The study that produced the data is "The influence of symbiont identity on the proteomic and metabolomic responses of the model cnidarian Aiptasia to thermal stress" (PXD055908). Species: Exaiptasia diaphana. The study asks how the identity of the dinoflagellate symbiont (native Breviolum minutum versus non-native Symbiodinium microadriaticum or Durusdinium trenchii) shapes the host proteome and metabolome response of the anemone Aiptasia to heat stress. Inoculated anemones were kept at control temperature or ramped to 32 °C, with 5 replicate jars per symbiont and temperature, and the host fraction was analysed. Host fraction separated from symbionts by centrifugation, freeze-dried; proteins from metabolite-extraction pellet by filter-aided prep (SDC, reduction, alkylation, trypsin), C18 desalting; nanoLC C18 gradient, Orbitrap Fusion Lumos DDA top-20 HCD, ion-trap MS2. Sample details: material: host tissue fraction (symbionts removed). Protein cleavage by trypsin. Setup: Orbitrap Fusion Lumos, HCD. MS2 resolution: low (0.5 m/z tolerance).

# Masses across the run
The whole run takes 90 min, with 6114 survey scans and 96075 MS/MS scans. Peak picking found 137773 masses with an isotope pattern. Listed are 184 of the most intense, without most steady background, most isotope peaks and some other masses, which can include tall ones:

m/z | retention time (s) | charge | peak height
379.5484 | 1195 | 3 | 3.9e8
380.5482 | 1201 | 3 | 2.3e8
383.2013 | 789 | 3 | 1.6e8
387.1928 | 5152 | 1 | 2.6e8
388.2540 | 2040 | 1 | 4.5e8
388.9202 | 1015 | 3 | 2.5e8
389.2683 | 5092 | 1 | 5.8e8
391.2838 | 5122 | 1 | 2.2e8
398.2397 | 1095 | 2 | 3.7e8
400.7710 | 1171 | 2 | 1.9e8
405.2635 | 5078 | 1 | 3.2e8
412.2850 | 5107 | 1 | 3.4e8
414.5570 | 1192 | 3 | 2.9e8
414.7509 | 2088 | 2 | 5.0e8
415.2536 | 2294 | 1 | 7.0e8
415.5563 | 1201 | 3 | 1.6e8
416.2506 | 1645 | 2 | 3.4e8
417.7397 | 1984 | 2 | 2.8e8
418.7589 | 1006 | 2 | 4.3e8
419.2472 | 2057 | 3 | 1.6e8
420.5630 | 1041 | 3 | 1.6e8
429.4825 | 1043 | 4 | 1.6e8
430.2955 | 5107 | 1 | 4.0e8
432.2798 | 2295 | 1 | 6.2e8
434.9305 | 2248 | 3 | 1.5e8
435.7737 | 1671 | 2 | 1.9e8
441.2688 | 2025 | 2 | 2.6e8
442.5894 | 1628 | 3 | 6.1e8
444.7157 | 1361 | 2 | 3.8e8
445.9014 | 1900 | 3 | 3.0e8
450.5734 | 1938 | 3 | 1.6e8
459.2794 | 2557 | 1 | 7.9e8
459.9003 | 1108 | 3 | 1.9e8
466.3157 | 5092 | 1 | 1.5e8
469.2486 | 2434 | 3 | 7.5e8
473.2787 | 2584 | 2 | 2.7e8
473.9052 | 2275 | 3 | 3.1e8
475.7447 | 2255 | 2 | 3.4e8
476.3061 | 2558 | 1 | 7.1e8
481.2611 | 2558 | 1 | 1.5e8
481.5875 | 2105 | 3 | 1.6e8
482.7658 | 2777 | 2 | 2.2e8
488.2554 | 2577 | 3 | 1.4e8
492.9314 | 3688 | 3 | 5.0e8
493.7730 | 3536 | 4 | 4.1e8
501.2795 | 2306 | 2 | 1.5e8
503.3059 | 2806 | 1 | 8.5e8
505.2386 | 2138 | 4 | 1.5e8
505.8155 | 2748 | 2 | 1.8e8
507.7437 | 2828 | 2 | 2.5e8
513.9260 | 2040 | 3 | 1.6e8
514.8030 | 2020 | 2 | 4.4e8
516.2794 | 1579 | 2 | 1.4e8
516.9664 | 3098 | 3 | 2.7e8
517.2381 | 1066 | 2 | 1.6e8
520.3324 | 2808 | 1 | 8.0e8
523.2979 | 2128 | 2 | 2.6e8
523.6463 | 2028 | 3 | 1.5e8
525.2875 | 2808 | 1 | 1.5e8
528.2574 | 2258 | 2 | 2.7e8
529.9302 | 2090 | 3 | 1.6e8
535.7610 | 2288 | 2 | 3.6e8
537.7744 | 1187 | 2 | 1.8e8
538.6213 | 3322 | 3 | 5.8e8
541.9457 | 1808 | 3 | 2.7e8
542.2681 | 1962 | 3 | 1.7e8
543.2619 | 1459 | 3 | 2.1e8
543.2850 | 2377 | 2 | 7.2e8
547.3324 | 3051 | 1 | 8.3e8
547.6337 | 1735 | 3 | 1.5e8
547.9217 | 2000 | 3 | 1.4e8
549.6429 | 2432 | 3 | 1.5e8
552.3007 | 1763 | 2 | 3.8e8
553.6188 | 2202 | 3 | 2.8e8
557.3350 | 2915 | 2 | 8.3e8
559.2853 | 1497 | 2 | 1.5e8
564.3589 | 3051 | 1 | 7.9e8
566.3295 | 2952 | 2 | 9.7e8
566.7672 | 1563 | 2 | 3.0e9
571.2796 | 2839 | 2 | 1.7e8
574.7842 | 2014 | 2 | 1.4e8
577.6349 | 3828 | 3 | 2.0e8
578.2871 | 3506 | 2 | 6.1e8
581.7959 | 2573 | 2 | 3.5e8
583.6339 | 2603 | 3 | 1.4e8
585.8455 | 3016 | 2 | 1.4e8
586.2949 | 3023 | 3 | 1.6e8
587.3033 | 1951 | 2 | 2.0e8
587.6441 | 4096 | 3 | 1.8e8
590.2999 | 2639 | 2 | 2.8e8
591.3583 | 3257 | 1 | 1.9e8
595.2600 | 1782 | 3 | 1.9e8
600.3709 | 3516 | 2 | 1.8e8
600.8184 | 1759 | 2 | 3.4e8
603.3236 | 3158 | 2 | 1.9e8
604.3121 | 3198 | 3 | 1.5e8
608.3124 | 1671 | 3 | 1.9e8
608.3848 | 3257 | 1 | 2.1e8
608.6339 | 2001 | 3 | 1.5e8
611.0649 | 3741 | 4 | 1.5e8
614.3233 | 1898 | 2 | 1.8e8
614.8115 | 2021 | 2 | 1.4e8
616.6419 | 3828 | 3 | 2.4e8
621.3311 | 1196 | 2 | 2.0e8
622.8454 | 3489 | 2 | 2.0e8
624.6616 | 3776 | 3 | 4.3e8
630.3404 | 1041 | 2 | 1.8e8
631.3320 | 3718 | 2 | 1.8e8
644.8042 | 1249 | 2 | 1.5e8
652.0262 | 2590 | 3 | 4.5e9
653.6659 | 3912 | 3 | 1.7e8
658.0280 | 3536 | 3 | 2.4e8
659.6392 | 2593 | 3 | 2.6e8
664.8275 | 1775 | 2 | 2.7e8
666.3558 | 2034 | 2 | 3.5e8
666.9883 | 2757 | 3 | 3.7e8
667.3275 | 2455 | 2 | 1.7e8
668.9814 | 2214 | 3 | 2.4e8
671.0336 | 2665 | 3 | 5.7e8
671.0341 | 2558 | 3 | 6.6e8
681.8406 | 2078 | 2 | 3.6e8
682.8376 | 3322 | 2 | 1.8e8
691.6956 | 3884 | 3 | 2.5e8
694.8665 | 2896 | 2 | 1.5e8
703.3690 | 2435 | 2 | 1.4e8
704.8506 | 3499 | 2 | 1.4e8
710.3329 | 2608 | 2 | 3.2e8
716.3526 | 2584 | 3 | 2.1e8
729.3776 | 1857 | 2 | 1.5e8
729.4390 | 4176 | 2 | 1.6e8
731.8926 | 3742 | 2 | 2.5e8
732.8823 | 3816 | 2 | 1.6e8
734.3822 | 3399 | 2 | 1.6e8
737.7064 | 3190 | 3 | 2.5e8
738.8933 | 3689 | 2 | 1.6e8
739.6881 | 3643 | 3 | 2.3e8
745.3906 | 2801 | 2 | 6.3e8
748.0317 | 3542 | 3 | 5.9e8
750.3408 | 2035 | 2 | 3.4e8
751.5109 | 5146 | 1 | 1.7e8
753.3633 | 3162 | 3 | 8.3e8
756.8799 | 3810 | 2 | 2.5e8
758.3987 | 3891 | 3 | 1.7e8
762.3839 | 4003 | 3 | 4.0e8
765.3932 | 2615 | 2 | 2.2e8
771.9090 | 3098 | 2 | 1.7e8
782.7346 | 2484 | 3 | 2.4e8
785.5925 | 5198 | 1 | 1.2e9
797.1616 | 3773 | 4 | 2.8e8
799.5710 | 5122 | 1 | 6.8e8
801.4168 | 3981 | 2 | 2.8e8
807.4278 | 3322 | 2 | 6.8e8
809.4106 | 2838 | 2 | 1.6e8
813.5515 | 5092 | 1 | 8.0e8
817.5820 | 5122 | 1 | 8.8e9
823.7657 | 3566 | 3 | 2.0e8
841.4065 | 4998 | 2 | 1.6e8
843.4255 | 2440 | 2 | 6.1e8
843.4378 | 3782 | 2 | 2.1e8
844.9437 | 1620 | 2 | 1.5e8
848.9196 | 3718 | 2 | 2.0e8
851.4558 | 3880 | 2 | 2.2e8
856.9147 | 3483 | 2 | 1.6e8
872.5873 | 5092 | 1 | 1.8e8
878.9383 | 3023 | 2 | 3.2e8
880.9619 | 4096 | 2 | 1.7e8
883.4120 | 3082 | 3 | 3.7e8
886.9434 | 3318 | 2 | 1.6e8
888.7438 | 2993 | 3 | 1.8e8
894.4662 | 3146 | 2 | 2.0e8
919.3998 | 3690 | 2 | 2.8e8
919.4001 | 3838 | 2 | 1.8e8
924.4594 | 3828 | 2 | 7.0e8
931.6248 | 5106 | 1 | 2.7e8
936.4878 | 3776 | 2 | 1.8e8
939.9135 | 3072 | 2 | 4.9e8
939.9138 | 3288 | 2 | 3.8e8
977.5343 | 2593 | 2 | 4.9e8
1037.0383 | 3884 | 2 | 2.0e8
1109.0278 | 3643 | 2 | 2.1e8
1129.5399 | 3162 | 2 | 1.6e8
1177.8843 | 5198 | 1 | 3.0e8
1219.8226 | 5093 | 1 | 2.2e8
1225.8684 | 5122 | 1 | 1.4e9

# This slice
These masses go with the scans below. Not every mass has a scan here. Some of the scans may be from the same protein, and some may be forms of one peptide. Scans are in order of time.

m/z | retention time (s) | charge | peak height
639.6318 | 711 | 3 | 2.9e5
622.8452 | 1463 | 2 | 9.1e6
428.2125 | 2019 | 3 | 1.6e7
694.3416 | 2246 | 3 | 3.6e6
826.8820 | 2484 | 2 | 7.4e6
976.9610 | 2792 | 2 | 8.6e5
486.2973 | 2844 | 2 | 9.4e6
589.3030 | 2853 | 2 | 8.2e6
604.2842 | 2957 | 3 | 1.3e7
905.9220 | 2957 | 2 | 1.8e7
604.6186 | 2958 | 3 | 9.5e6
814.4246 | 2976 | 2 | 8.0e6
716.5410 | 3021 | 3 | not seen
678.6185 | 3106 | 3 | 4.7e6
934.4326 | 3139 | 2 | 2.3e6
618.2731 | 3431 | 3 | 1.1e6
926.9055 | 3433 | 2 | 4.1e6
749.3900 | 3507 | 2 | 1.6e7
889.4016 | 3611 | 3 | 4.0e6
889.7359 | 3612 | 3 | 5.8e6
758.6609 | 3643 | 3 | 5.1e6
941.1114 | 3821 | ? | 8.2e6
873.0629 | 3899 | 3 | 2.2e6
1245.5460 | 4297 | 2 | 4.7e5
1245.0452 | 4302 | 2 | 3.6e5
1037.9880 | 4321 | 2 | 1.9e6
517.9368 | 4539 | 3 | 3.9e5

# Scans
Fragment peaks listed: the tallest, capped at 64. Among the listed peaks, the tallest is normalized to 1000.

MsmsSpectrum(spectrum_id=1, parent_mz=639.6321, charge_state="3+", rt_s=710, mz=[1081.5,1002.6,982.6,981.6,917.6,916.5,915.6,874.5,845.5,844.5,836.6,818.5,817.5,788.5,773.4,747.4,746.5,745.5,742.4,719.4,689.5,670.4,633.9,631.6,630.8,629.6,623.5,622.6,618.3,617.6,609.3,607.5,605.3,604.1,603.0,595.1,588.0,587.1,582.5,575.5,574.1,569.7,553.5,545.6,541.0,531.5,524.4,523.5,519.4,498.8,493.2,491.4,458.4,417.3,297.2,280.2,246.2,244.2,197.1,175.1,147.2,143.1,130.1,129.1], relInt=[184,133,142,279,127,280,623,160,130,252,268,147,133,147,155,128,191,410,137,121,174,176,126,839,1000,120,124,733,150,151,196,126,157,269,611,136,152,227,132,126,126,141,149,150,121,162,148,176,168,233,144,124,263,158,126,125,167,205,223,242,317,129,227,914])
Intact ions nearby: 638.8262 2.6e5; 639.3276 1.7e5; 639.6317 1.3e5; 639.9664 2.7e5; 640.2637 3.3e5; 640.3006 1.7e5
Candidate: KEDNGNDTKPVDENDVK [0.99]
Source protein: Tyrosine-protein kinase (A0A913YB70)
Annotated peaks: 129.1 [y1-H2O], 147.2 [y1], 244.2 [b4²⁺], 246.2 [y2], 458.4 [y8²⁺], 630.8 [y11²⁺], 633.9 [precursor-H2O³⁺], 719.4 [y6], 818.5 [y7], 836.6 [b15²⁺], 874.5 [b8], 915.6 [y8], 916.5 [y8 iso1], 1002.6 [b9]

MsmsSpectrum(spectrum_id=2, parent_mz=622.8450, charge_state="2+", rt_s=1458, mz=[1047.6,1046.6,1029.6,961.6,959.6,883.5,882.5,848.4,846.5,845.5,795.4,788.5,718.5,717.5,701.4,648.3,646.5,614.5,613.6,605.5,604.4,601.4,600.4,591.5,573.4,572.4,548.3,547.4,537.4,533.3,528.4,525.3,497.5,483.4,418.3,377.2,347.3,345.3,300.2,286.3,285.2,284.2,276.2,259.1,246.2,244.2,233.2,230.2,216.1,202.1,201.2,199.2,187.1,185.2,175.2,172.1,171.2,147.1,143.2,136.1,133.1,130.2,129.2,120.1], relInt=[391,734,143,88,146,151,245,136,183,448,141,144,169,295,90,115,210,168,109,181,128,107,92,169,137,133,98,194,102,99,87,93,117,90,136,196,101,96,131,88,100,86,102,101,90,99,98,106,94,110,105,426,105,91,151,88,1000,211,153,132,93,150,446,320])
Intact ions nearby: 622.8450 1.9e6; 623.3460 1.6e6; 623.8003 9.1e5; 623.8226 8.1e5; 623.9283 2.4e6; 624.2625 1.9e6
Candidate: VVSNGAAVEASIK [0.99]
Source protein: Enoyl-CoA hydratase (A0A913XY50)
Annotated peaks: 129.2 [y1-H2O], 147.1 [y1], 171.2 [a2], 199.2 [b2], 347.3 [y3], 418.3 [y4], 528.4 [b6], 547.4 [y5], 573.4 [y12²⁺], 646.5 [y6], 717.5 [y7], 718.5 [y7 iso1], 788.5 [y8], 845.5 [y9], 846.5 [y9 iso1], 959.6 [y10], 1029.6 [y11-NH3], 1046.6 [y11], 1047.6 [y11 iso1]

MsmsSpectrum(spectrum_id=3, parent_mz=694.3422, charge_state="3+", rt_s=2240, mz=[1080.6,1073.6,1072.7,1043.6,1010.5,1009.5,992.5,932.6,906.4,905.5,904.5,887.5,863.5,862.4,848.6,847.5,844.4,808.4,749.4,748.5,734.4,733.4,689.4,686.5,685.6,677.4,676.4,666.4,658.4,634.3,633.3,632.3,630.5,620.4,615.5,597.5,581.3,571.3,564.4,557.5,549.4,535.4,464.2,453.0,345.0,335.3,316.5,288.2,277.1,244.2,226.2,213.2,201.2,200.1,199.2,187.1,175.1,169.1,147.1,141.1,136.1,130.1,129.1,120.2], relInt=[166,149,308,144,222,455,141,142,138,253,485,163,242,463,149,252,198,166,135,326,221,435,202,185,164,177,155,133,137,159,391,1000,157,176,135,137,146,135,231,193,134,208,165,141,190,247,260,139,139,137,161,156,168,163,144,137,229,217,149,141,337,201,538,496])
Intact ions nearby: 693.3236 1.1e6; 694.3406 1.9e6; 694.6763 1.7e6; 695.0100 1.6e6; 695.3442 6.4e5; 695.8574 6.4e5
Candidate: KGVYTAQVGPAFETPAEC[Carbamidomethyl]R [0.99]
Source protein: Purine nucleoside phosphorylase (A0A913Y5P9)
Annotated peaks: 120.2 [imm(F)], 136.1 [imm(Y)], 175.1 [y1], 335.3 [y2], 453.0 [b9²⁺], 464.2 [y3], 535.4 [y4], 549.4 [b5], 620.4 [b6], 632.3 [y5], 633.3 [y5 iso1], 733.4 [y6], 734.4 [y6 iso1], 748.5 [b7], 749.4 [b7 iso1], 844.4 [y7-H2O], 847.5 [b8], 848.6 [b8 iso1], 862.4 [y7], 863.5 [y7 iso1], 904.5 [b9], 905.5 [b9 iso1], 1009.5 [y8], 1010.5 [y8 iso1], 1072.7 [b11], 1073.6 [b11 iso1], 1080.6 [y9]

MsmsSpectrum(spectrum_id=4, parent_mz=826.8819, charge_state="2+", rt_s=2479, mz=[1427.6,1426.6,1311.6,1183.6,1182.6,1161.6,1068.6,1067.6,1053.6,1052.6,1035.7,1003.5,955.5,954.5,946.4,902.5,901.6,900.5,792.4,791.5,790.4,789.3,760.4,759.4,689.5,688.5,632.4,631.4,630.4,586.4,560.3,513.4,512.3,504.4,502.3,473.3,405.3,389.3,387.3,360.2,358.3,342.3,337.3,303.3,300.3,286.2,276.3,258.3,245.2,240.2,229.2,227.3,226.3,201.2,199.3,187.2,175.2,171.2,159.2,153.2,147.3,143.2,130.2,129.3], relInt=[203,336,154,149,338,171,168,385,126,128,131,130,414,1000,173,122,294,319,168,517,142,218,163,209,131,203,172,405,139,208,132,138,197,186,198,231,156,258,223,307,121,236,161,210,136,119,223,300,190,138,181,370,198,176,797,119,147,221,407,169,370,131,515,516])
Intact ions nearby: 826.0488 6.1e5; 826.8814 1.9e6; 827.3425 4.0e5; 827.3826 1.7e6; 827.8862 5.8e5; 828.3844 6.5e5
Candidate: LIDEDIYC[Carbamidomethyl]AQEGAR [0.99]
Source protein: Tyrosine-protein kinase (A0A913YB70)
Annotated peaks: 175.2 [y1], 199.3 [a2], 227.3 [b2], 229.2 [y2-NH3], 286.2 [y3-NH3], 303.3 [y3], 342.3 [b3], 560.3 [y5], 586.4 [b5], 631.4 [y6], 632.4 [y6 iso1], 791.5 [y7], 792.4 [y7 iso1], 954.5 [y8], 955.5 [y8 iso1], 1067.6 [y9], 1068.6 [y9 iso1], 1182.6 [y10], 1183.6 [y10 iso1], 1311.6 [y11], 1426.6 [y12], 1427.6 [y12 iso1]

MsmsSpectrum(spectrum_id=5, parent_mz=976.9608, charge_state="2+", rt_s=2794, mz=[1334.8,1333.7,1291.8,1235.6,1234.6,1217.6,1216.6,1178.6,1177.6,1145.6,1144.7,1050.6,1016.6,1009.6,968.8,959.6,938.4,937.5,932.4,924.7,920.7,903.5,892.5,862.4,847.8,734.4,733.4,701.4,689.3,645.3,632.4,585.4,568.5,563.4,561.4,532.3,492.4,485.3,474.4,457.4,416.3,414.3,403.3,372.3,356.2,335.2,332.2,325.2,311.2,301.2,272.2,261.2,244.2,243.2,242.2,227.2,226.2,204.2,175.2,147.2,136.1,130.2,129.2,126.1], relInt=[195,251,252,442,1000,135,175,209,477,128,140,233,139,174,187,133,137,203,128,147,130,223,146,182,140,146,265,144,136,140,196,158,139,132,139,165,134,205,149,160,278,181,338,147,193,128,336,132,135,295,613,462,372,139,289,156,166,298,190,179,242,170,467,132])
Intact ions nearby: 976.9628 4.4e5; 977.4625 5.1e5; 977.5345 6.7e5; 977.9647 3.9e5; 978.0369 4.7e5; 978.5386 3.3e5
Compared with scan 3, the neutral mass is about 128.10 Da lighter. Shared peaks include scan 3's y1, y2, y5, y6, y7 and y8. Shifted by that mass: scan 3's b6 to 492.4 (b5 here).
Candidate: GVYTAQVGPAFETPAEC[Carbamidomethyl]R [0.99]
Source protein: Purine nucleoside phosphorylase (A0A913Y5P9)
Annotated peaks: 129.2 [a2], 136.1 [imm(Y)], 175.2 [y1], 335.2 [y2], 403.3 [b4-H2O], 492.4 [b5], 632.4 [y5], 701.4 [b7-H2O], 733.4 [y6], 734.4 [y6 iso1], 862.4 [y7], 1009.6 [y8], 1177.6 [y10], 1178.6 [y10 iso1], 1216.6 [y11-H2O], 1234.6 [y11], 1235.6 [y11 iso1], 1333.7 [y12], 1334.8 [y12 iso1]

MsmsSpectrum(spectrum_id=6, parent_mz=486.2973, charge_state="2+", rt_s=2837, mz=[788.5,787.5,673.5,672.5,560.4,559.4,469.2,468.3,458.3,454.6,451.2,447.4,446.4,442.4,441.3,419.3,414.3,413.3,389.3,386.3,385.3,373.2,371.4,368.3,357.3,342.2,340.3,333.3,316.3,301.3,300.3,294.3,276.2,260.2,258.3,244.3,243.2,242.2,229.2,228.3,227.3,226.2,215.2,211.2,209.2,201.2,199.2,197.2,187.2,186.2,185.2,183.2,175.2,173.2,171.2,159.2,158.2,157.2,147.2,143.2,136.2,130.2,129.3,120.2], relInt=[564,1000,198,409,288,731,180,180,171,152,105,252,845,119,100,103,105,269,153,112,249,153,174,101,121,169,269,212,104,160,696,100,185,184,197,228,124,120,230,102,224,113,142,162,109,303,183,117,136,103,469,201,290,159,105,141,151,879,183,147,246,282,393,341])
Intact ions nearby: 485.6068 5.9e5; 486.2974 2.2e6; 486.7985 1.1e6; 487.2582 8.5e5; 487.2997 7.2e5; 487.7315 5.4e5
Candidate: ALDLIITGR [0.99]
Source protein: Enoyl-CoA hydratase (A0A913XY50)
Annotated peaks: 157.2 [a2], 175.2 [y1], 185.2 [b2], 300.3 [b3], 316.3 [y3-NH3], 333.3 [y3], 413.3 [b4], 414.3 [b4 iso1], 446.4 [y4], 447.4 [y4 iso1], 559.4 [y5], 560.4 [y5 iso1], 672.5 [y6], 673.5 [y6 iso1], 787.5 [y7], 788.5 [y7 iso1]

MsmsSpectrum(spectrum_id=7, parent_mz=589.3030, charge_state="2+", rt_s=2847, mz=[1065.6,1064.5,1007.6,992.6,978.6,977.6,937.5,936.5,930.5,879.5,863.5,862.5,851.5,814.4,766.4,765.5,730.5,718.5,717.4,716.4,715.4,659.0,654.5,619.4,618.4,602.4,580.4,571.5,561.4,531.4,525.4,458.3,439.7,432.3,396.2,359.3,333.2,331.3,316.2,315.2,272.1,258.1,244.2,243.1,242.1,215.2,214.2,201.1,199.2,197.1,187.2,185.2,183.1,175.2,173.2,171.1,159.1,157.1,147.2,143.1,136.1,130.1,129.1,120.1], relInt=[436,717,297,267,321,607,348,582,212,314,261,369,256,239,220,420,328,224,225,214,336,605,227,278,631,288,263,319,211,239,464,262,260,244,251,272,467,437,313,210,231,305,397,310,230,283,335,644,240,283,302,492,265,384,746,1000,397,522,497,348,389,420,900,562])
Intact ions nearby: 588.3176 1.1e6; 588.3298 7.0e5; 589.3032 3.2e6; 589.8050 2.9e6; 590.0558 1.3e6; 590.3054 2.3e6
Candidate: LGAGNFGEVWK [0.99]
Source protein: Tyrosine-protein kinase (A0A913YB70)
Annotated peaks: 120.1 [imm(F)], 143.1 [a2], 147.2 [y1], 159.1 [imm(W)], 171.1 [b2], 214.2 [a3], 242.1 [b3], 315.2 [y2-H2O], 333.2 [y2], 396.2 [b5-NH3], 432.3 [y3], 561.4 [y4], 580.4 [precursor-H2O²⁺], 618.4 [y5], 619.4 [y5 iso1], 765.5 [y6], 766.4 [y6 iso1], 879.5 [y7], 936.5 [y8], 937.5 [y8 iso1], 1007.6 [y9], 1064.5 [y10], 1065.6 [y10 iso1]

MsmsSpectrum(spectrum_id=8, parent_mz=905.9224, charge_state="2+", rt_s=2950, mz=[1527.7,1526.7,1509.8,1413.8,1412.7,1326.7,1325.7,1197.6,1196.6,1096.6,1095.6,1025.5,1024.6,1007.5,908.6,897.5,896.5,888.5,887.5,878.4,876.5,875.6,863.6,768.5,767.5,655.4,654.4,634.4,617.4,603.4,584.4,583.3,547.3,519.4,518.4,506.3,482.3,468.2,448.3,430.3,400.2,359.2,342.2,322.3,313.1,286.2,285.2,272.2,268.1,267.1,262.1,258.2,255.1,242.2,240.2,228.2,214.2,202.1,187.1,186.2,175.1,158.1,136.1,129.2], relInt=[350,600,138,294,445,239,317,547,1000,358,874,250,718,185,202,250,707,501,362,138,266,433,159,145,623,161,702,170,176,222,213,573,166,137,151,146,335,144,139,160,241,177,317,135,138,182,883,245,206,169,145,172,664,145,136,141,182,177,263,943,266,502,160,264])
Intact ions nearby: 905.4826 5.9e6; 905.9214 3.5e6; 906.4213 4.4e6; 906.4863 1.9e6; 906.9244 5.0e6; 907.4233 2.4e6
Candidate: NAVNSETAQELATC[Carbamidomethyl]FR [0.99]
Source protein: Enoyl-CoA hydratase (A0A913XY50)
Annotated peaks: 158.1 [a2], 175.1 [y1], 186.2 [b2], 267.1 [b3-H2O], 268.1 [b3-NH3], 285.2 [b3], 322.3 [y2], 468.2 [b5-H2O], 482.3 [y3], 583.3 [y4], 584.4 [y4 iso1], 654.4 [y5], 655.4 [y5 iso1], 767.5 [y6], 768.5 [y6 iso1], 878.4 [y7-H2O], 896.5 [y7], 1007.5 [y8-NH3], 1024.6 [y8], 1025.5 [y8 iso1], 1095.6 [y9], 1096.6 [y9 iso1], 1196.6 [y10], 1197.6 [y10 iso1], 1325.7 [y11], 1326.7 [y11 iso1], 1412.7 [y12], 1413.8 [y12 iso1], 1509.8 [y13-NH3], 1526.7 [y13], 1527.7 [y13 iso1]

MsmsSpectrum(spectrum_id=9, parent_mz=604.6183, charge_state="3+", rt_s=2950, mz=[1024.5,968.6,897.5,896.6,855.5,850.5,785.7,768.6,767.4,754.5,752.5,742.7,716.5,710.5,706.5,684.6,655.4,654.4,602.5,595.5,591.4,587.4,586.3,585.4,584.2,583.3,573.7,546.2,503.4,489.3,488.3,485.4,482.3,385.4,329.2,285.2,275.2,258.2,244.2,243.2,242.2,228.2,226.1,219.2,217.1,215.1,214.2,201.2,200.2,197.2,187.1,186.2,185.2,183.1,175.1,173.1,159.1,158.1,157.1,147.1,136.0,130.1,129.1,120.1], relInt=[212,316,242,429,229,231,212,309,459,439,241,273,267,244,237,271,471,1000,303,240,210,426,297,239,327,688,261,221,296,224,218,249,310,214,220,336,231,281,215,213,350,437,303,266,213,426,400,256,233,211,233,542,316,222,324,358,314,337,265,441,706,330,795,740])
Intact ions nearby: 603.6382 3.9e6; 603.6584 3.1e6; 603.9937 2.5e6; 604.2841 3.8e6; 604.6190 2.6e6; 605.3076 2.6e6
Candidate: NAVNSETAQELATC[Carbamidomethyl]FR via the M+1 peak [0.99]
Source protein: Enoyl-CoA hydratase (A0A913XY50)
Annotated peaks: 120.1 [imm(F)], 157.1 [y1-H2O], 158.1 [a2], 175.1 [y1], 186.2 [b2], 285.2 [b3], 385.4 [b8-H2O²⁺], 482.3 [y3], 583.3 [y4], 584.2 [y4 iso1], 654.4 [y5], 655.4 [y5 iso1], 716.5 [b7], 767.4 [y6], 896.6 [y7], 1024.5 [y8]

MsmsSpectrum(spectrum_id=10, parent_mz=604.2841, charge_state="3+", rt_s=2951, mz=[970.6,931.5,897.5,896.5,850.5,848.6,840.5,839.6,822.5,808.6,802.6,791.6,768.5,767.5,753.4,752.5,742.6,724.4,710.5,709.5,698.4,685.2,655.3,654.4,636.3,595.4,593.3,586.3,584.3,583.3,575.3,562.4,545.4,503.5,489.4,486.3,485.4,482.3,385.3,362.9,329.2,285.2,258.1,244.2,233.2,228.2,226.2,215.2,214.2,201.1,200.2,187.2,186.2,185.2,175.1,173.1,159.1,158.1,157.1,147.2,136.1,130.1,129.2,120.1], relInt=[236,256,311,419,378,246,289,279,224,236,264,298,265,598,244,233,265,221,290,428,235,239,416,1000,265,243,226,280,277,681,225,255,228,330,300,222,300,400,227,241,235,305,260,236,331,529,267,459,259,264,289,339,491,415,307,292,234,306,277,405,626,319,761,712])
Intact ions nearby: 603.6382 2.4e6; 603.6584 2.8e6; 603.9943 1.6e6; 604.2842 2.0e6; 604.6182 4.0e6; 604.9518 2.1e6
The same neutral mass as scan 8, at another charge and at about the same time. Recurring here: scan 8's b2, b3, y1, y3, y4, y5, y6 and y7.
Candidate: NAVNSETAQELATC[Carbamidomethyl]FR [0.99]
Source protein: Enoyl-CoA hydratase (A0A913XY50)
Annotated peaks: 120.1 [imm(F)], 158.1 [a2], 175.1 [y1], 186.2 [b2], 285.2 [b3], 385.3 [b8-H2O²⁺], 482.3 [y3], 583.3 [y4], 584.3 [y4 iso1], 636.3 [y5-H2O], 654.4 [y5], 655.3 [y5 iso1], 767.5 [y6], 768.5 [y6 iso1], 896.5 [y7]

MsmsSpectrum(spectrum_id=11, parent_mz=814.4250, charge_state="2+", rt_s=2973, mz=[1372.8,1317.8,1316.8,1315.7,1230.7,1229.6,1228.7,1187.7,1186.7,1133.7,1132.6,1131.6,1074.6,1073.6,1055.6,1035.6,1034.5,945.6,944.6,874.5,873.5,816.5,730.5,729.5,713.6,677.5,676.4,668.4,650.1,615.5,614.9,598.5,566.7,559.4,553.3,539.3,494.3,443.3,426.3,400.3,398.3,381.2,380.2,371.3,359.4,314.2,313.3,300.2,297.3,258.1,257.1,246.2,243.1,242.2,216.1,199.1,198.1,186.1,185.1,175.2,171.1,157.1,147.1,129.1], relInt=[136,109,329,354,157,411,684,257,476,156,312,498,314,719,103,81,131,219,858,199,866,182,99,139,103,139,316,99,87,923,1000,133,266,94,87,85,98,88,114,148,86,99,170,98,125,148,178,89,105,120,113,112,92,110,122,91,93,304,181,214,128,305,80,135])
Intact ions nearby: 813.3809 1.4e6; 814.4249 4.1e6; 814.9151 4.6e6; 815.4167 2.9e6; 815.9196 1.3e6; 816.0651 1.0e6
Candidate: ALQSPPNEDGAFLIR [0.99]
Source protein: Tyrosine-protein kinase (A0A913YB70)
Annotated peaks: 157.1 [a2 or y1-H2O], 175.2 [y1], 185.1 [b2], 313.3 [b3], 400.3 [b4], 614.9 [y11²⁺], 676.4 [y6], 677.5 [y6 iso1], 713.6 [y13-H2O²⁺], 1034.5 [y9], 1035.6 [y9 iso1], 1131.6 [y10], 1132.6 [y10 iso1], 1228.7 [y11], 1229.6 [y11 iso1], 1315.7 [y12], 1316.8 [y12 iso1]

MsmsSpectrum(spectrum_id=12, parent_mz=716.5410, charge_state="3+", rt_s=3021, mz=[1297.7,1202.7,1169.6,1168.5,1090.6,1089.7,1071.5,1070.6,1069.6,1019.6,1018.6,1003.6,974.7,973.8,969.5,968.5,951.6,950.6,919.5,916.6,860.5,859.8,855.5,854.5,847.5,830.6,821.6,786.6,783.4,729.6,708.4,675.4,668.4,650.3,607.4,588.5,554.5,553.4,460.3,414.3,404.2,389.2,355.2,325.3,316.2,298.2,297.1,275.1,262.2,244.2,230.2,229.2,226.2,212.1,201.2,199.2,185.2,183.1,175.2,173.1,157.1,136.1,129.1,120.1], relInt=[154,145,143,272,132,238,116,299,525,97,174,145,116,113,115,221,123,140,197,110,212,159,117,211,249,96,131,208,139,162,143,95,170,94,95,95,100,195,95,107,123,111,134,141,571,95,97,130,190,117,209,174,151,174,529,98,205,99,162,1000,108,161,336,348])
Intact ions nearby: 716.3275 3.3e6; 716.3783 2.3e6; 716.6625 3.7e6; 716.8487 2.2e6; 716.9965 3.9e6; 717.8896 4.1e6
Candidate: not identified

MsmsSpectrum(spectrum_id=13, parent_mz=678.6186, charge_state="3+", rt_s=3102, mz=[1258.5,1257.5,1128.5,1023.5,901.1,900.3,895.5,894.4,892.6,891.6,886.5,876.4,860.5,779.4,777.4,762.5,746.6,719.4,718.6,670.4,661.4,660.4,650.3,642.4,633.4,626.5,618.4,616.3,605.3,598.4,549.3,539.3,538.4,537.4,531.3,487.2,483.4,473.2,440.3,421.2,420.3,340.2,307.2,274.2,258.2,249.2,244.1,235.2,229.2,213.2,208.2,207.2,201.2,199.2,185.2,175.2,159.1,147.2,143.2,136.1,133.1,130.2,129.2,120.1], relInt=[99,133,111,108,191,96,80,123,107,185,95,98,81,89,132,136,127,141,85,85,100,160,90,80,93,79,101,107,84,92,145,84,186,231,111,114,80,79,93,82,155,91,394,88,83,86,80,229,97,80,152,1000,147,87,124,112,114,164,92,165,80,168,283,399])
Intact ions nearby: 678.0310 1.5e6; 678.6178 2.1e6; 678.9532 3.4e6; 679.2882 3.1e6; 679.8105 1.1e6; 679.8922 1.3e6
Candidate: SFEFSHDYDEVEEIC[Carbamidomethyl]K [0.99]
Source protein: Purine nucleoside phosphorylase (A0A913Y5P9)
Annotated peaks: 120.1 [imm(F)], 129.2 [y1-H2O], 136.1 [imm(Y)], 147.2 [y1], 207.2 [a2], 235.2 [b2], 307.2 [y2], 420.3 [y3], 531.3 [y4-H2O], 549.3 [y4], 598.4 [b5], 650.3 [y10²⁺], 660.4 [y5-H2O], 762.5 [y12²⁺], 777.4 [y6], 900.3 [y14²⁺], 1128.5 [b9], 1257.5 [b10], 1258.5 [b10 iso1]

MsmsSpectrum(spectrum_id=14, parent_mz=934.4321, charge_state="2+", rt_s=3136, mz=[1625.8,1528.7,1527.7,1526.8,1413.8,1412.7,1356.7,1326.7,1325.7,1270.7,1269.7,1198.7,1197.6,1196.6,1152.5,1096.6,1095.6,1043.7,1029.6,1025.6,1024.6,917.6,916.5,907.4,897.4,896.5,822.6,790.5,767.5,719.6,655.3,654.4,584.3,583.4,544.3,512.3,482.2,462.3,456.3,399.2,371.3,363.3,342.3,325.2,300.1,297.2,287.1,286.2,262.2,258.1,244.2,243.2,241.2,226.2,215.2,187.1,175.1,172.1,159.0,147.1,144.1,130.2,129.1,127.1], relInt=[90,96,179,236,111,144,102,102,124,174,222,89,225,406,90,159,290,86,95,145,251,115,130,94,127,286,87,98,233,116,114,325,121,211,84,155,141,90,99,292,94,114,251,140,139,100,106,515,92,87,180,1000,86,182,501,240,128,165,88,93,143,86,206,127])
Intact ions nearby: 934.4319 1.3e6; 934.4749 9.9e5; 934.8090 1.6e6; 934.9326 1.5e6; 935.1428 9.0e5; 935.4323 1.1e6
Compared with scan 10, this peptide measures about 57.02 Da heavier. The peaks in common include that scan's y1, y3, y4, y5, y6 and y7. Shifted by that mass: scan 10's b2 to 243.2, b3 to 342.3.
Candidate: [Carbamidomethyl]-NAVNSETAQELATC[Carbamidomethyl]FR [0.85]
Source protein: Enoyl-CoA hydratase (A0A913XY50)
Annotated peaks: 144.1 [a1], 172.1 [b1], 175.1 [y1], 215.2 [a2], 226.2 [b2-NH3], 243.2 [b2], 325.2 [b3-NH3], 342.3 [b3], 456.3 [b4], 482.2 [y3], 583.4 [y4], 654.4 [y5], 767.5 [y6], 896.5 [y7], 897.4 [y7 iso1], 1024.6 [y8], 1025.6 [y8 iso1], 1095.6 [y9], 1096.6 [y9 iso1], 1196.6 [y10], 1325.7 [y11], 1326.7 [y11 iso1], 1412.7 [y12], 1413.8 [y12 iso1], 1526.8 [y13], 1527.7 [y13 iso1], 1625.8 [y14]

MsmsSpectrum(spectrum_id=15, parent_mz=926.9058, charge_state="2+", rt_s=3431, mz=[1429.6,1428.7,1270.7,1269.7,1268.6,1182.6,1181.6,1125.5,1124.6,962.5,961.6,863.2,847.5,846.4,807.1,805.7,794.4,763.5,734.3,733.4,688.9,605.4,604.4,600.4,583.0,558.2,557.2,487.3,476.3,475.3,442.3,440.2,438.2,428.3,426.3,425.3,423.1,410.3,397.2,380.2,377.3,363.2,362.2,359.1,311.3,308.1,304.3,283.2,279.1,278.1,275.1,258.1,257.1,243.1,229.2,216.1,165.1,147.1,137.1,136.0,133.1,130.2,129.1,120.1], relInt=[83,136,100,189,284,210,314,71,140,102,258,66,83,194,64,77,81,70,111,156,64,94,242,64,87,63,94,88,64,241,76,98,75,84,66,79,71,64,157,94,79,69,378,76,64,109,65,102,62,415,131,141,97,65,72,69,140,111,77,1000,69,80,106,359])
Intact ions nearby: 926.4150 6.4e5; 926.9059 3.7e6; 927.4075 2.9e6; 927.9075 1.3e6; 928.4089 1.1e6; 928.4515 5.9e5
Candidate: GGYFC[Carbamidomethyl]SGYDLEELSQK [0.99]
Source protein: Enoyl-CoA hydratase (A0A913XY50)
Annotated peaks: 120.1 [imm(F)], 129.1 [y1-H2O], 136.0 [imm(Y)], 147.1 [y1], 257.1 [y2-H2O], 258.1 [y2-NH3], 275.1 [y2], 278.1 [b3], 362.2 [y3], 363.2 [y3 iso1], 397.2 [a4], 425.3 [b4], 475.3 [y4], 476.3 [y4 iso1], 557.2 [a5], 604.4 [y5], 605.4 [y5 iso1], 733.4 [y6], 846.4 [y7], 847.5 [y7 iso1], 961.6 [y8], 962.5 [y8 iso1], 1124.6 [y9], 1125.5 [y9 iso1], 1181.6 [y10], 1182.6 [y10 iso1], 1268.6 [y11], 1269.7 [y11 iso1], 1428.7 [y12], 1429.6 [y12 iso1]

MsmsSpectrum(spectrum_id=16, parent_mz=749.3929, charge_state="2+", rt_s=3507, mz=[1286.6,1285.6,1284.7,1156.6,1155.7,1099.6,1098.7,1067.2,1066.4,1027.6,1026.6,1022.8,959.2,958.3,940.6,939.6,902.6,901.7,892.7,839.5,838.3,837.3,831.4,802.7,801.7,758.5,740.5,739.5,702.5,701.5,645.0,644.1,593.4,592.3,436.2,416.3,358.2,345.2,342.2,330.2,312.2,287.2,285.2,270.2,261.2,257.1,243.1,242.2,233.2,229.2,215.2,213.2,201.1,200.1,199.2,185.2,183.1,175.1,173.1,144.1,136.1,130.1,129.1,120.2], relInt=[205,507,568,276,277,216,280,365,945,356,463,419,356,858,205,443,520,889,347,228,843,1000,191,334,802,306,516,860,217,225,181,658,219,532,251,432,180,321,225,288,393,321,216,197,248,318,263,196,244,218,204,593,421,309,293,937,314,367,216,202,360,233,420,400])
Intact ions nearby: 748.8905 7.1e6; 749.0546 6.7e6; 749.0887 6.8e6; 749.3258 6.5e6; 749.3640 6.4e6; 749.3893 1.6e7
Candidate: IVEESTVFGVFNR via the M+1 peak [0.99]
Source protein: Enoyl-CoA hydratase (A0A913XY50)
Annotated peaks: 120.2 [imm(F)], 175.1 [y1], 185.2 [a2], 213.2 [b2], 342.2 [b3], 436.2 [y3], 592.3 [y5], 593.4 [y5 iso1], 739.5 [y6], 740.5 [y6 iso1], 758.5 [b7], 939.6 [y8], 940.6 [y8 iso1], 1026.6 [y9], 1027.6 [y9 iso1], 1155.7 [y10], 1284.7 [y11], 1285.6 [y11 iso1]

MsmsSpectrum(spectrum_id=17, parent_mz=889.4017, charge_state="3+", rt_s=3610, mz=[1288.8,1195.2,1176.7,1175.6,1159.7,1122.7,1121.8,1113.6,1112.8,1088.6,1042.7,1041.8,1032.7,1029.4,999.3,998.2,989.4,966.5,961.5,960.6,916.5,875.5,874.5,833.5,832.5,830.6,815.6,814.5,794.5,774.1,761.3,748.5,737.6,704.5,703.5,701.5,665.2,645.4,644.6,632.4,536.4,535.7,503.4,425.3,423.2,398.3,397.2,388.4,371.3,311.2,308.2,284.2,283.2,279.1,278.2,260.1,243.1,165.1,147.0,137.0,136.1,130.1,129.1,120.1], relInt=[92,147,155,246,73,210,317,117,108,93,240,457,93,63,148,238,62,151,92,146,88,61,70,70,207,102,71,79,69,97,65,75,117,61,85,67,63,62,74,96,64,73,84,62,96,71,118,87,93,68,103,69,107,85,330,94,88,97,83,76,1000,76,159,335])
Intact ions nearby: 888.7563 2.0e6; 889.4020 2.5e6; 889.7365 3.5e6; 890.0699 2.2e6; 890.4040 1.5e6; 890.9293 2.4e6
Relative to scan 15, the neutral mass is about 813.39 Da heavier. The peaks in common include scan 15's b3, b4 and y1. Shifted by that mass: scan 15's y2 to 1088.6 (y9 here), y3 to 1175.6 (y10 here), y4 to 1288.8 (y11 here).
Candidate: GGYFC[Carbamidomethyl]SGYDLEELSQKEAEDQLK [0.99]
Source protein: Enoyl-CoA hydratase (A0A913XY50)
Annotated peaks: 120.1 [imm(F)], 129.1 [y1-H2O], 136.1 [imm(Y)], 147.0 [y1], 260.1 [y2 or b3-H2O], 278.2 [b3], 371.3 [y3-NH3], 388.4 [y3], 397.2 [a4], 425.3 [b4], 503.4 [y4], 632.4 [y5], 703.5 [y6], 737.6 [b13-H2O²⁺], 774.1 [y13²⁺], 814.5 [y7-H2O], 830.6 [y14²⁺], 832.5 [y7], 833.5 [y7 iso1], 874.5 [b8-H2O], 960.6 [y8], 961.5 [y8 iso1], 998.2 [y17²⁺], 1032.7 [y18-H2O²⁺], 1041.8 [y18²⁺], 1088.6 [y9], 1121.8 [y19²⁺], 1175.6 [y10], 1176.7 [y10 iso1], 1195.2 [y20²⁺ or b21-H2O²⁺], 1288.8 [y11]

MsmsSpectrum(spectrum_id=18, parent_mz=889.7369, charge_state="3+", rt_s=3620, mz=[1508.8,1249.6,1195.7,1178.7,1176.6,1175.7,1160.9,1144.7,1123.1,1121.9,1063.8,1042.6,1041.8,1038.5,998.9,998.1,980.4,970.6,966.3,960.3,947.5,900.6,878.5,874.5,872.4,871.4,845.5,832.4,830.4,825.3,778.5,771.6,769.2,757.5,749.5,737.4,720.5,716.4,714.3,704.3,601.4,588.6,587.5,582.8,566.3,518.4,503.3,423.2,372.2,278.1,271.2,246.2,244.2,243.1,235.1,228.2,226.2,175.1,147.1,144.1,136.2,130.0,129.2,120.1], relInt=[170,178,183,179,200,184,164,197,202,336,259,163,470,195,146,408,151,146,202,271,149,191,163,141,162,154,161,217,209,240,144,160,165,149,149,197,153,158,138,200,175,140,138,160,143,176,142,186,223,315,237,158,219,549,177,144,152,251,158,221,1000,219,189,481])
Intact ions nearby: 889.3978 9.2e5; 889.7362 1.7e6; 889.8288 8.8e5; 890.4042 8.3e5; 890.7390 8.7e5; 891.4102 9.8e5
Candidate: GGYFC[Carbamidomethyl]SGYDLEELSQKEAEDQLK via the M+1 peak [0.99]
Source protein: Enoyl-CoA hydratase (A0A913XY50)
Annotated peaks: 120.1 [imm(F)], 129.2 [y1-H2O], 130.0 [y1-NH3], 136.2 [imm(Y)], 147.1 [y1], 243.1 [y2-NH3], 278.1 [b3], 503.3 [y4], 588.6 [y10²⁺], 737.4 [b13-H2O²⁺], 830.4 [y14²⁺], 832.4 [y7], 998.1 [y17²⁺], 1041.8 [y18²⁺], 1121.9 [y19²⁺], 1175.7 [y10], 1249.6 [b11]

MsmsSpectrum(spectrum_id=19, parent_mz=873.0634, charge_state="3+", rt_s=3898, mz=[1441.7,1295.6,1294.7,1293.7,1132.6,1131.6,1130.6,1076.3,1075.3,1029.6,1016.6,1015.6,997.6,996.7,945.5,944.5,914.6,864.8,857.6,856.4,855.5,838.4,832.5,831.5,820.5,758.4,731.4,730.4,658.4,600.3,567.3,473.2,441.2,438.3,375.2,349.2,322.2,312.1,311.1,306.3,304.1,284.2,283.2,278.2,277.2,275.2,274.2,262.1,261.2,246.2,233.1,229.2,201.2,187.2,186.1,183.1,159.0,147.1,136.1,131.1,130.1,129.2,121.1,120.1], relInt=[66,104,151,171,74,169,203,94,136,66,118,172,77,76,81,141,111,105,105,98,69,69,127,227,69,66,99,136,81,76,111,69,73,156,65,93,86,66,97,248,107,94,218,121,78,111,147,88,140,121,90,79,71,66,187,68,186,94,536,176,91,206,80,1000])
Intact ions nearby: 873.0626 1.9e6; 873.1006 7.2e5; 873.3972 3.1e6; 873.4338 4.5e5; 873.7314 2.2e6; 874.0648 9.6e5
Candidate: SAFYSAYNADSFYDALTYEYKK [0.99]
Source protein: Enoyl-CoA hydratase (A0A913XY50)
Annotated peaks: 120.1 [imm(F)], 129.2 [y1-H2O], 131.1 [a2], 136.1 [imm(Y)], 147.1 [y1], 159.0 [b2], 278.2 [a3], 306.3 [b3], 438.3 [y3], 441.2 [a4], 473.2 [y7²⁺], 567.3 [y4], 730.4 [y5], 820.5 [y20³⁺], 831.5 [y6], 832.5 [y6 iso1], 857.6 [y14²⁺], 914.6 [y15²⁺], 944.5 [y7], 945.5 [y7 iso1], 997.6 [y8-H2O], 1015.6 [y8], 1016.6 [y8 iso1], 1075.3 [y18²⁺], 1130.6 [y9], 1131.6 [y9 iso1], 1293.7 [y10], 1294.7 [y10 iso1]

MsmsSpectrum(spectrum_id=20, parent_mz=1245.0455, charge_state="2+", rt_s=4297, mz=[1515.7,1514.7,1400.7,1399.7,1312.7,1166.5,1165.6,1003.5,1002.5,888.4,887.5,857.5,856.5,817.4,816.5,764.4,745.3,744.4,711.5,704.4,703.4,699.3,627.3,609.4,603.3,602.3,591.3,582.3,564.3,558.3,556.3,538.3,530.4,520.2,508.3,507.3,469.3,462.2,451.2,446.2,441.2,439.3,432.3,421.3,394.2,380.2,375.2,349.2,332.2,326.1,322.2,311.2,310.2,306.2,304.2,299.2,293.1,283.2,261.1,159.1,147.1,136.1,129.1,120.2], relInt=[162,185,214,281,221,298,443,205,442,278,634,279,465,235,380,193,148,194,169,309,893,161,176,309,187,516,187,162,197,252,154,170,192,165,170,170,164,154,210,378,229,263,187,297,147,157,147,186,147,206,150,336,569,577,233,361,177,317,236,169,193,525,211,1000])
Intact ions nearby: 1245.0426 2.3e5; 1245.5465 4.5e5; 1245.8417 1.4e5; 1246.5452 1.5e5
Compared with scan 19, this peptide measures about 128.09 Da lighter. Shared peaks include scan 19's b2, b3 and y1. Moved by the same mass: scan 19's y3 to 310.2 (y2 here), y4 to 439.3 (y3 here), y5 to 602.3 (y4 here), y6 to 703.4 (y5 here), y7 to 816.5 (y6 here).
Candidate: SAFYSAYNADSFYDALTYEYK [0.99]
Source protein: Enoyl-CoA hydratase (A0A913XY50)
Annotated peaks: 120.2 [imm(F)], 129.1 [y1-H2O], 136.1 [imm(Y)], 147.1 [y1], 159.1 [b2], 293.1 [y2-NH3], 306.2 [b3], 310.2 [y2], 421.3 [y3-H2O], 439.3 [y3], 441.2 [a4], 451.2 [b4-H2O], 469.3 [b4], 538.3 [b5-H2O], 556.3 [b5], 602.3 [y4], 603.3 [y4 iso1], 609.4 [b6-H2O], 627.3 [b6], 703.4 [y5], 704.4 [y5 iso1], 816.5 [y6], 817.4 [y6 iso1], 887.5 [y7], 888.4 [y7 iso1], 1002.5 [y8], 1003.5 [y8 iso1], 1165.6 [y9], 1166.5 [y9 iso1], 1312.7 [y10], 1399.7 [y11], 1400.7 [y11 iso1], 1514.7 [y12], 1515.7 [y12 iso1]

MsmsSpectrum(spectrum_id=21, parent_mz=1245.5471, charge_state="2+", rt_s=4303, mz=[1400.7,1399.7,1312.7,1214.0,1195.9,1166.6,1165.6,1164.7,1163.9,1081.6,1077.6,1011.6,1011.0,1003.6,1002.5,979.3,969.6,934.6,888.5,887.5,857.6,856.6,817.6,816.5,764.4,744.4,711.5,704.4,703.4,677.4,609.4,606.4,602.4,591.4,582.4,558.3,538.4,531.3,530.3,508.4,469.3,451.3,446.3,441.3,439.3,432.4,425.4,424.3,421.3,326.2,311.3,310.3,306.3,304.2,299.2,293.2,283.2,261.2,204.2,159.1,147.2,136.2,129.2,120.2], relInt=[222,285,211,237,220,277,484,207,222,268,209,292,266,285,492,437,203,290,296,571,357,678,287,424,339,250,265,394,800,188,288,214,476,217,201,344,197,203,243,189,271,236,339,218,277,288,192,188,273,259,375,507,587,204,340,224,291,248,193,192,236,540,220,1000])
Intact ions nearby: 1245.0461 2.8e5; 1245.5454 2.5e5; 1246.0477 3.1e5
Candidate: SAFYSAYNADSFYDALTYEYK via the M+1 peak [0.99]
Source protein: Enoyl-CoA hydratase (A0A913XY50)
Annotated peaks: 120.2 [imm(F)], 129.2 [y1-H2O], 136.2 [imm(Y)], 147.2 [y1], 159.1 [b2], 293.2 [y2-NH3], 306.3 [b3], 310.3 [y2], 421.3 [y3-H2O], 439.3 [y3], 441.3 [a4], 451.3 [b4-H2O], 469.3 [b4], 538.4 [b5-H2O], 602.4 [y4], 609.4 [b6-H2O], 703.4 [y5], 704.4 [y5 iso1], 816.5 [y6], 817.6 [y6 iso1], 887.5 [y7], 888.5 [y7 iso1], 1002.5 [y8], 1003.6 [y8 iso1], 1011.0 [y17²⁺], 1165.6 [y9], 1166.6 [y9 iso1], 1312.7 [y10], 1399.7 [y11], 1400.7 [y11 iso1]

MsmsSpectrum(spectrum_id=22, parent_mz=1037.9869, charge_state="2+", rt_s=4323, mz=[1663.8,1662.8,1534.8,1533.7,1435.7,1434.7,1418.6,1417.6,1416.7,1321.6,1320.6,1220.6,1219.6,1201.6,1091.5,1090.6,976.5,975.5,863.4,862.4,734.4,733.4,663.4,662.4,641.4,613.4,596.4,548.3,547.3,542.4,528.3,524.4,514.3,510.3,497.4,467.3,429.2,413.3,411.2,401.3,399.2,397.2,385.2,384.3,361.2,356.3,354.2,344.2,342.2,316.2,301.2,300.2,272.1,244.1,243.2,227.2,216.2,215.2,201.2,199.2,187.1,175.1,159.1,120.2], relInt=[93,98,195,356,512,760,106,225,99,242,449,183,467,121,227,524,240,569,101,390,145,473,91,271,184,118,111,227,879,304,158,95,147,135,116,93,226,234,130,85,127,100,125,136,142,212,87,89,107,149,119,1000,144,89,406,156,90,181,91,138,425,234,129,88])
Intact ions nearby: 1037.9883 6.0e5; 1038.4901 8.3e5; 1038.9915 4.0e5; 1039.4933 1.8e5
Candidate: GEILEVNTEDLEADWWR [0.99]
Source protein: Tyrosine-protein kinase (A0A913YB70)
Annotated peaks: 175.1 [y1], 187.1 [b2], 272.1 [a3], 300.2 [b3], 344.2 [y2-NH3], 361.2 [y2], 413.3 [b4], 514.3 [a5], 524.4 [b5-H2O], 542.4 [b5], 547.3 [y3], 548.3 [y3 iso1], 613.4 [a6], 641.4 [b6], 662.4 [y4], 663.4 [y4 iso1], 733.4 [y5], 734.4 [y5 iso1], 862.4 [y6], 863.4 [y6 iso1], 975.5 [y7], 976.5 [y7 iso1], 1090.6 [y8], 1091.5 [y8 iso1], 1201.6 [y9-H2O], 1219.6 [y9], 1220.6 [y9 iso1], 1320.6 [y10], 1321.6 [y10 iso1], 1416.7 [y11-H2O], 1417.6 [y11-NH3], 1418.6 [y11-NH3 iso1], 1434.7 [y11], 1435.7 [y11 iso1], 1533.7 [y12], 1534.8 [y12 iso1], 1662.8 [y13], 1663.8 [y13 iso1]

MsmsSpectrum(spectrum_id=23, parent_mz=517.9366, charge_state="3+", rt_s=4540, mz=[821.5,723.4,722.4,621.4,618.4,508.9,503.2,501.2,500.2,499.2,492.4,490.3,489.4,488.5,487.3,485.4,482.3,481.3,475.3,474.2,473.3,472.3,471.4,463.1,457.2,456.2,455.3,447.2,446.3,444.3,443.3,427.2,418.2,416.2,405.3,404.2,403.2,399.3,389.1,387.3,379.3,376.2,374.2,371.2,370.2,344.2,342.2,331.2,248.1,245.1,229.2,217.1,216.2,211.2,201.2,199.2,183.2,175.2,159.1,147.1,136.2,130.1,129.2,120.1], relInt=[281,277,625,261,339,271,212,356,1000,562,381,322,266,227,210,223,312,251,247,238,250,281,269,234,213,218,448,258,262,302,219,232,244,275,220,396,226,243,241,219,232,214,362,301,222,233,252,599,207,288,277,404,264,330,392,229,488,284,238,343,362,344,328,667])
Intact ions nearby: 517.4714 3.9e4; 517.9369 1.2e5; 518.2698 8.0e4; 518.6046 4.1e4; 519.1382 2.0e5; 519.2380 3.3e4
Candidate: DEPIYIVTELMTK [0.99]
Source protein: Tyrosine-protein kinase (A0A913YB70)
Annotated peaks: 129.2 [y1-H2O], 136.2 [imm(Y)], 147.1 [y1], 217.1 [a2], 245.1 [b2], 248.1 [y2], 342.2 [b3], 379.3 [y3], 455.3 [b4], 475.3 [y4-NH3], 492.4 [y4], 618.4 [b5], 621.4 [y5], 722.4 [y6], 723.4 [y6 iso1], 821.5 [y7]

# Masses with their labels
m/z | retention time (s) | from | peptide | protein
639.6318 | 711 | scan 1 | KEDNGNDTKPVDENDVK | Tyrosine-protein kinase (A0A913YB70)
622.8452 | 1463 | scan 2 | VVSNGAAVEASIK | Enoyl-CoA hydratase (A0A913XY50)
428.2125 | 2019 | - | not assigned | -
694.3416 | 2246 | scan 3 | KGVYTAQVGPAFETPAEC[Carbamidomethyl]R | Purine nucleoside phosphorylase (A0A913Y5P9)
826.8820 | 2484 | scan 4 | LIDEDIYC[Carbamidomethyl]AQEGAR | Tyrosine-protein kinase (A0A913YB70)
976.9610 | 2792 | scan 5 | GVYTAQVGPAFETPAEC[Carbamidomethyl]R | Purine nucleoside phosphorylase (A0A913Y5P9)
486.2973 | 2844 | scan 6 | ALDLIITGR | Enoyl-CoA hydratase (A0A913XY50)
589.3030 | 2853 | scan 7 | LGAGNFGEVWK | Tyrosine-protein kinase (A0A913YB70)
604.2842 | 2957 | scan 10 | NAVNSETAQELATC[Carbamidomethyl]FR | Enoyl-CoA hydratase (A0A913XY50)
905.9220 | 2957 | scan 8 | NAVNSETAQELATC[Carbamidomethyl]FR | Enoyl-CoA hydratase (A0A913XY50)
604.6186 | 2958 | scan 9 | NAVNSETAQELATC[Carbamidomethyl]FR via the M+1 peak | Enoyl-CoA hydratase (A0A913XY50)
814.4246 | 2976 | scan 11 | ALQSPPNEDGAFLIR | Tyrosine-protein kinase (A0A913YB70)
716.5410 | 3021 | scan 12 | not assigned | -
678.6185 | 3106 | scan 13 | SFEFSHDYDEVEEIC[Carbamidomethyl]K | Purine nucleoside phosphorylase (A0A913Y5P9)
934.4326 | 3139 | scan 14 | [Carbamidomethyl]-NAVNSETAQELATC[Carbamidomethyl]FR | Enoyl-CoA hydratase (A0A913XY50)
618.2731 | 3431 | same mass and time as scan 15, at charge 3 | GGYFC[Carbamidomethyl]SGYDLEELSQK | Enoyl-CoA hydratase (A0A913XY50)
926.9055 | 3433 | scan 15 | GGYFC[Carbamidomethyl]SGYDLEELSQK | Enoyl-CoA hydratase (A0A913XY50)
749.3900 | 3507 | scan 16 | IVEESTVFGVFNR via the M+1 peak | Enoyl-CoA hydratase (A0A913XY50)
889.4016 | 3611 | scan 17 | GGYFC[Carbamidomethyl]SGYDLEELSQKEAEDQLK | Enoyl-CoA hydratase (A0A913XY50)
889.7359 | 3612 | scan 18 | GGYFC[Carbamidomethyl]SGYDLEELSQKEAEDQLK via the M+1 peak | Enoyl-CoA hydratase (A0A913XY50)
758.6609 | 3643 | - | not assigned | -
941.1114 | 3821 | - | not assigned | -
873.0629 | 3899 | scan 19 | SAFYSAYNADSFYDALTYEYKK | Enoyl-CoA hydratase (A0A913XY50)
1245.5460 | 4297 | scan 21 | SAFYSAYNADSFYDALTYEYK via the M+1 peak | Enoyl-CoA hydratase (A0A913XY50)
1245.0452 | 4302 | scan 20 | SAFYSAYNADSFYDALTYEYK | Enoyl-CoA hydratase (A0A913XY50)
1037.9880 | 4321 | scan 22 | GEILEVNTEDLEADWWR | Tyrosine-protein kinase (A0A913YB70)
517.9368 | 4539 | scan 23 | DEPIYIVTELMTK | Tyrosine-protein kinase (A0A913YB70)

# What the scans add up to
- Scans 1, 4, 7, 11, 22 and 23: 6 peptides of Tyrosine-protein kinase (A0A913YB70). These scans cover residues 14-30, 83-99, 140-154, 249-259, 308-320 and 387-400 of its 509 residues.
- Scans 2, 6, 8, 9, 10, 14, 15, 16, 17, 18, 19, 20 and 21: 8 peptides of Enoyl-CoA hydratase (A0A913XY50). These scans cover residues 50-65, 82-104, 150-162, 185-193, 209-221 and 240-261 of its 294 residues.
- Scans 3, 5 and 13: 3 peptides of Purine nucleoside phosphorylase (A0A913Y5P9). These scans cover residues 11-26 and 200-218 of its 295 residues.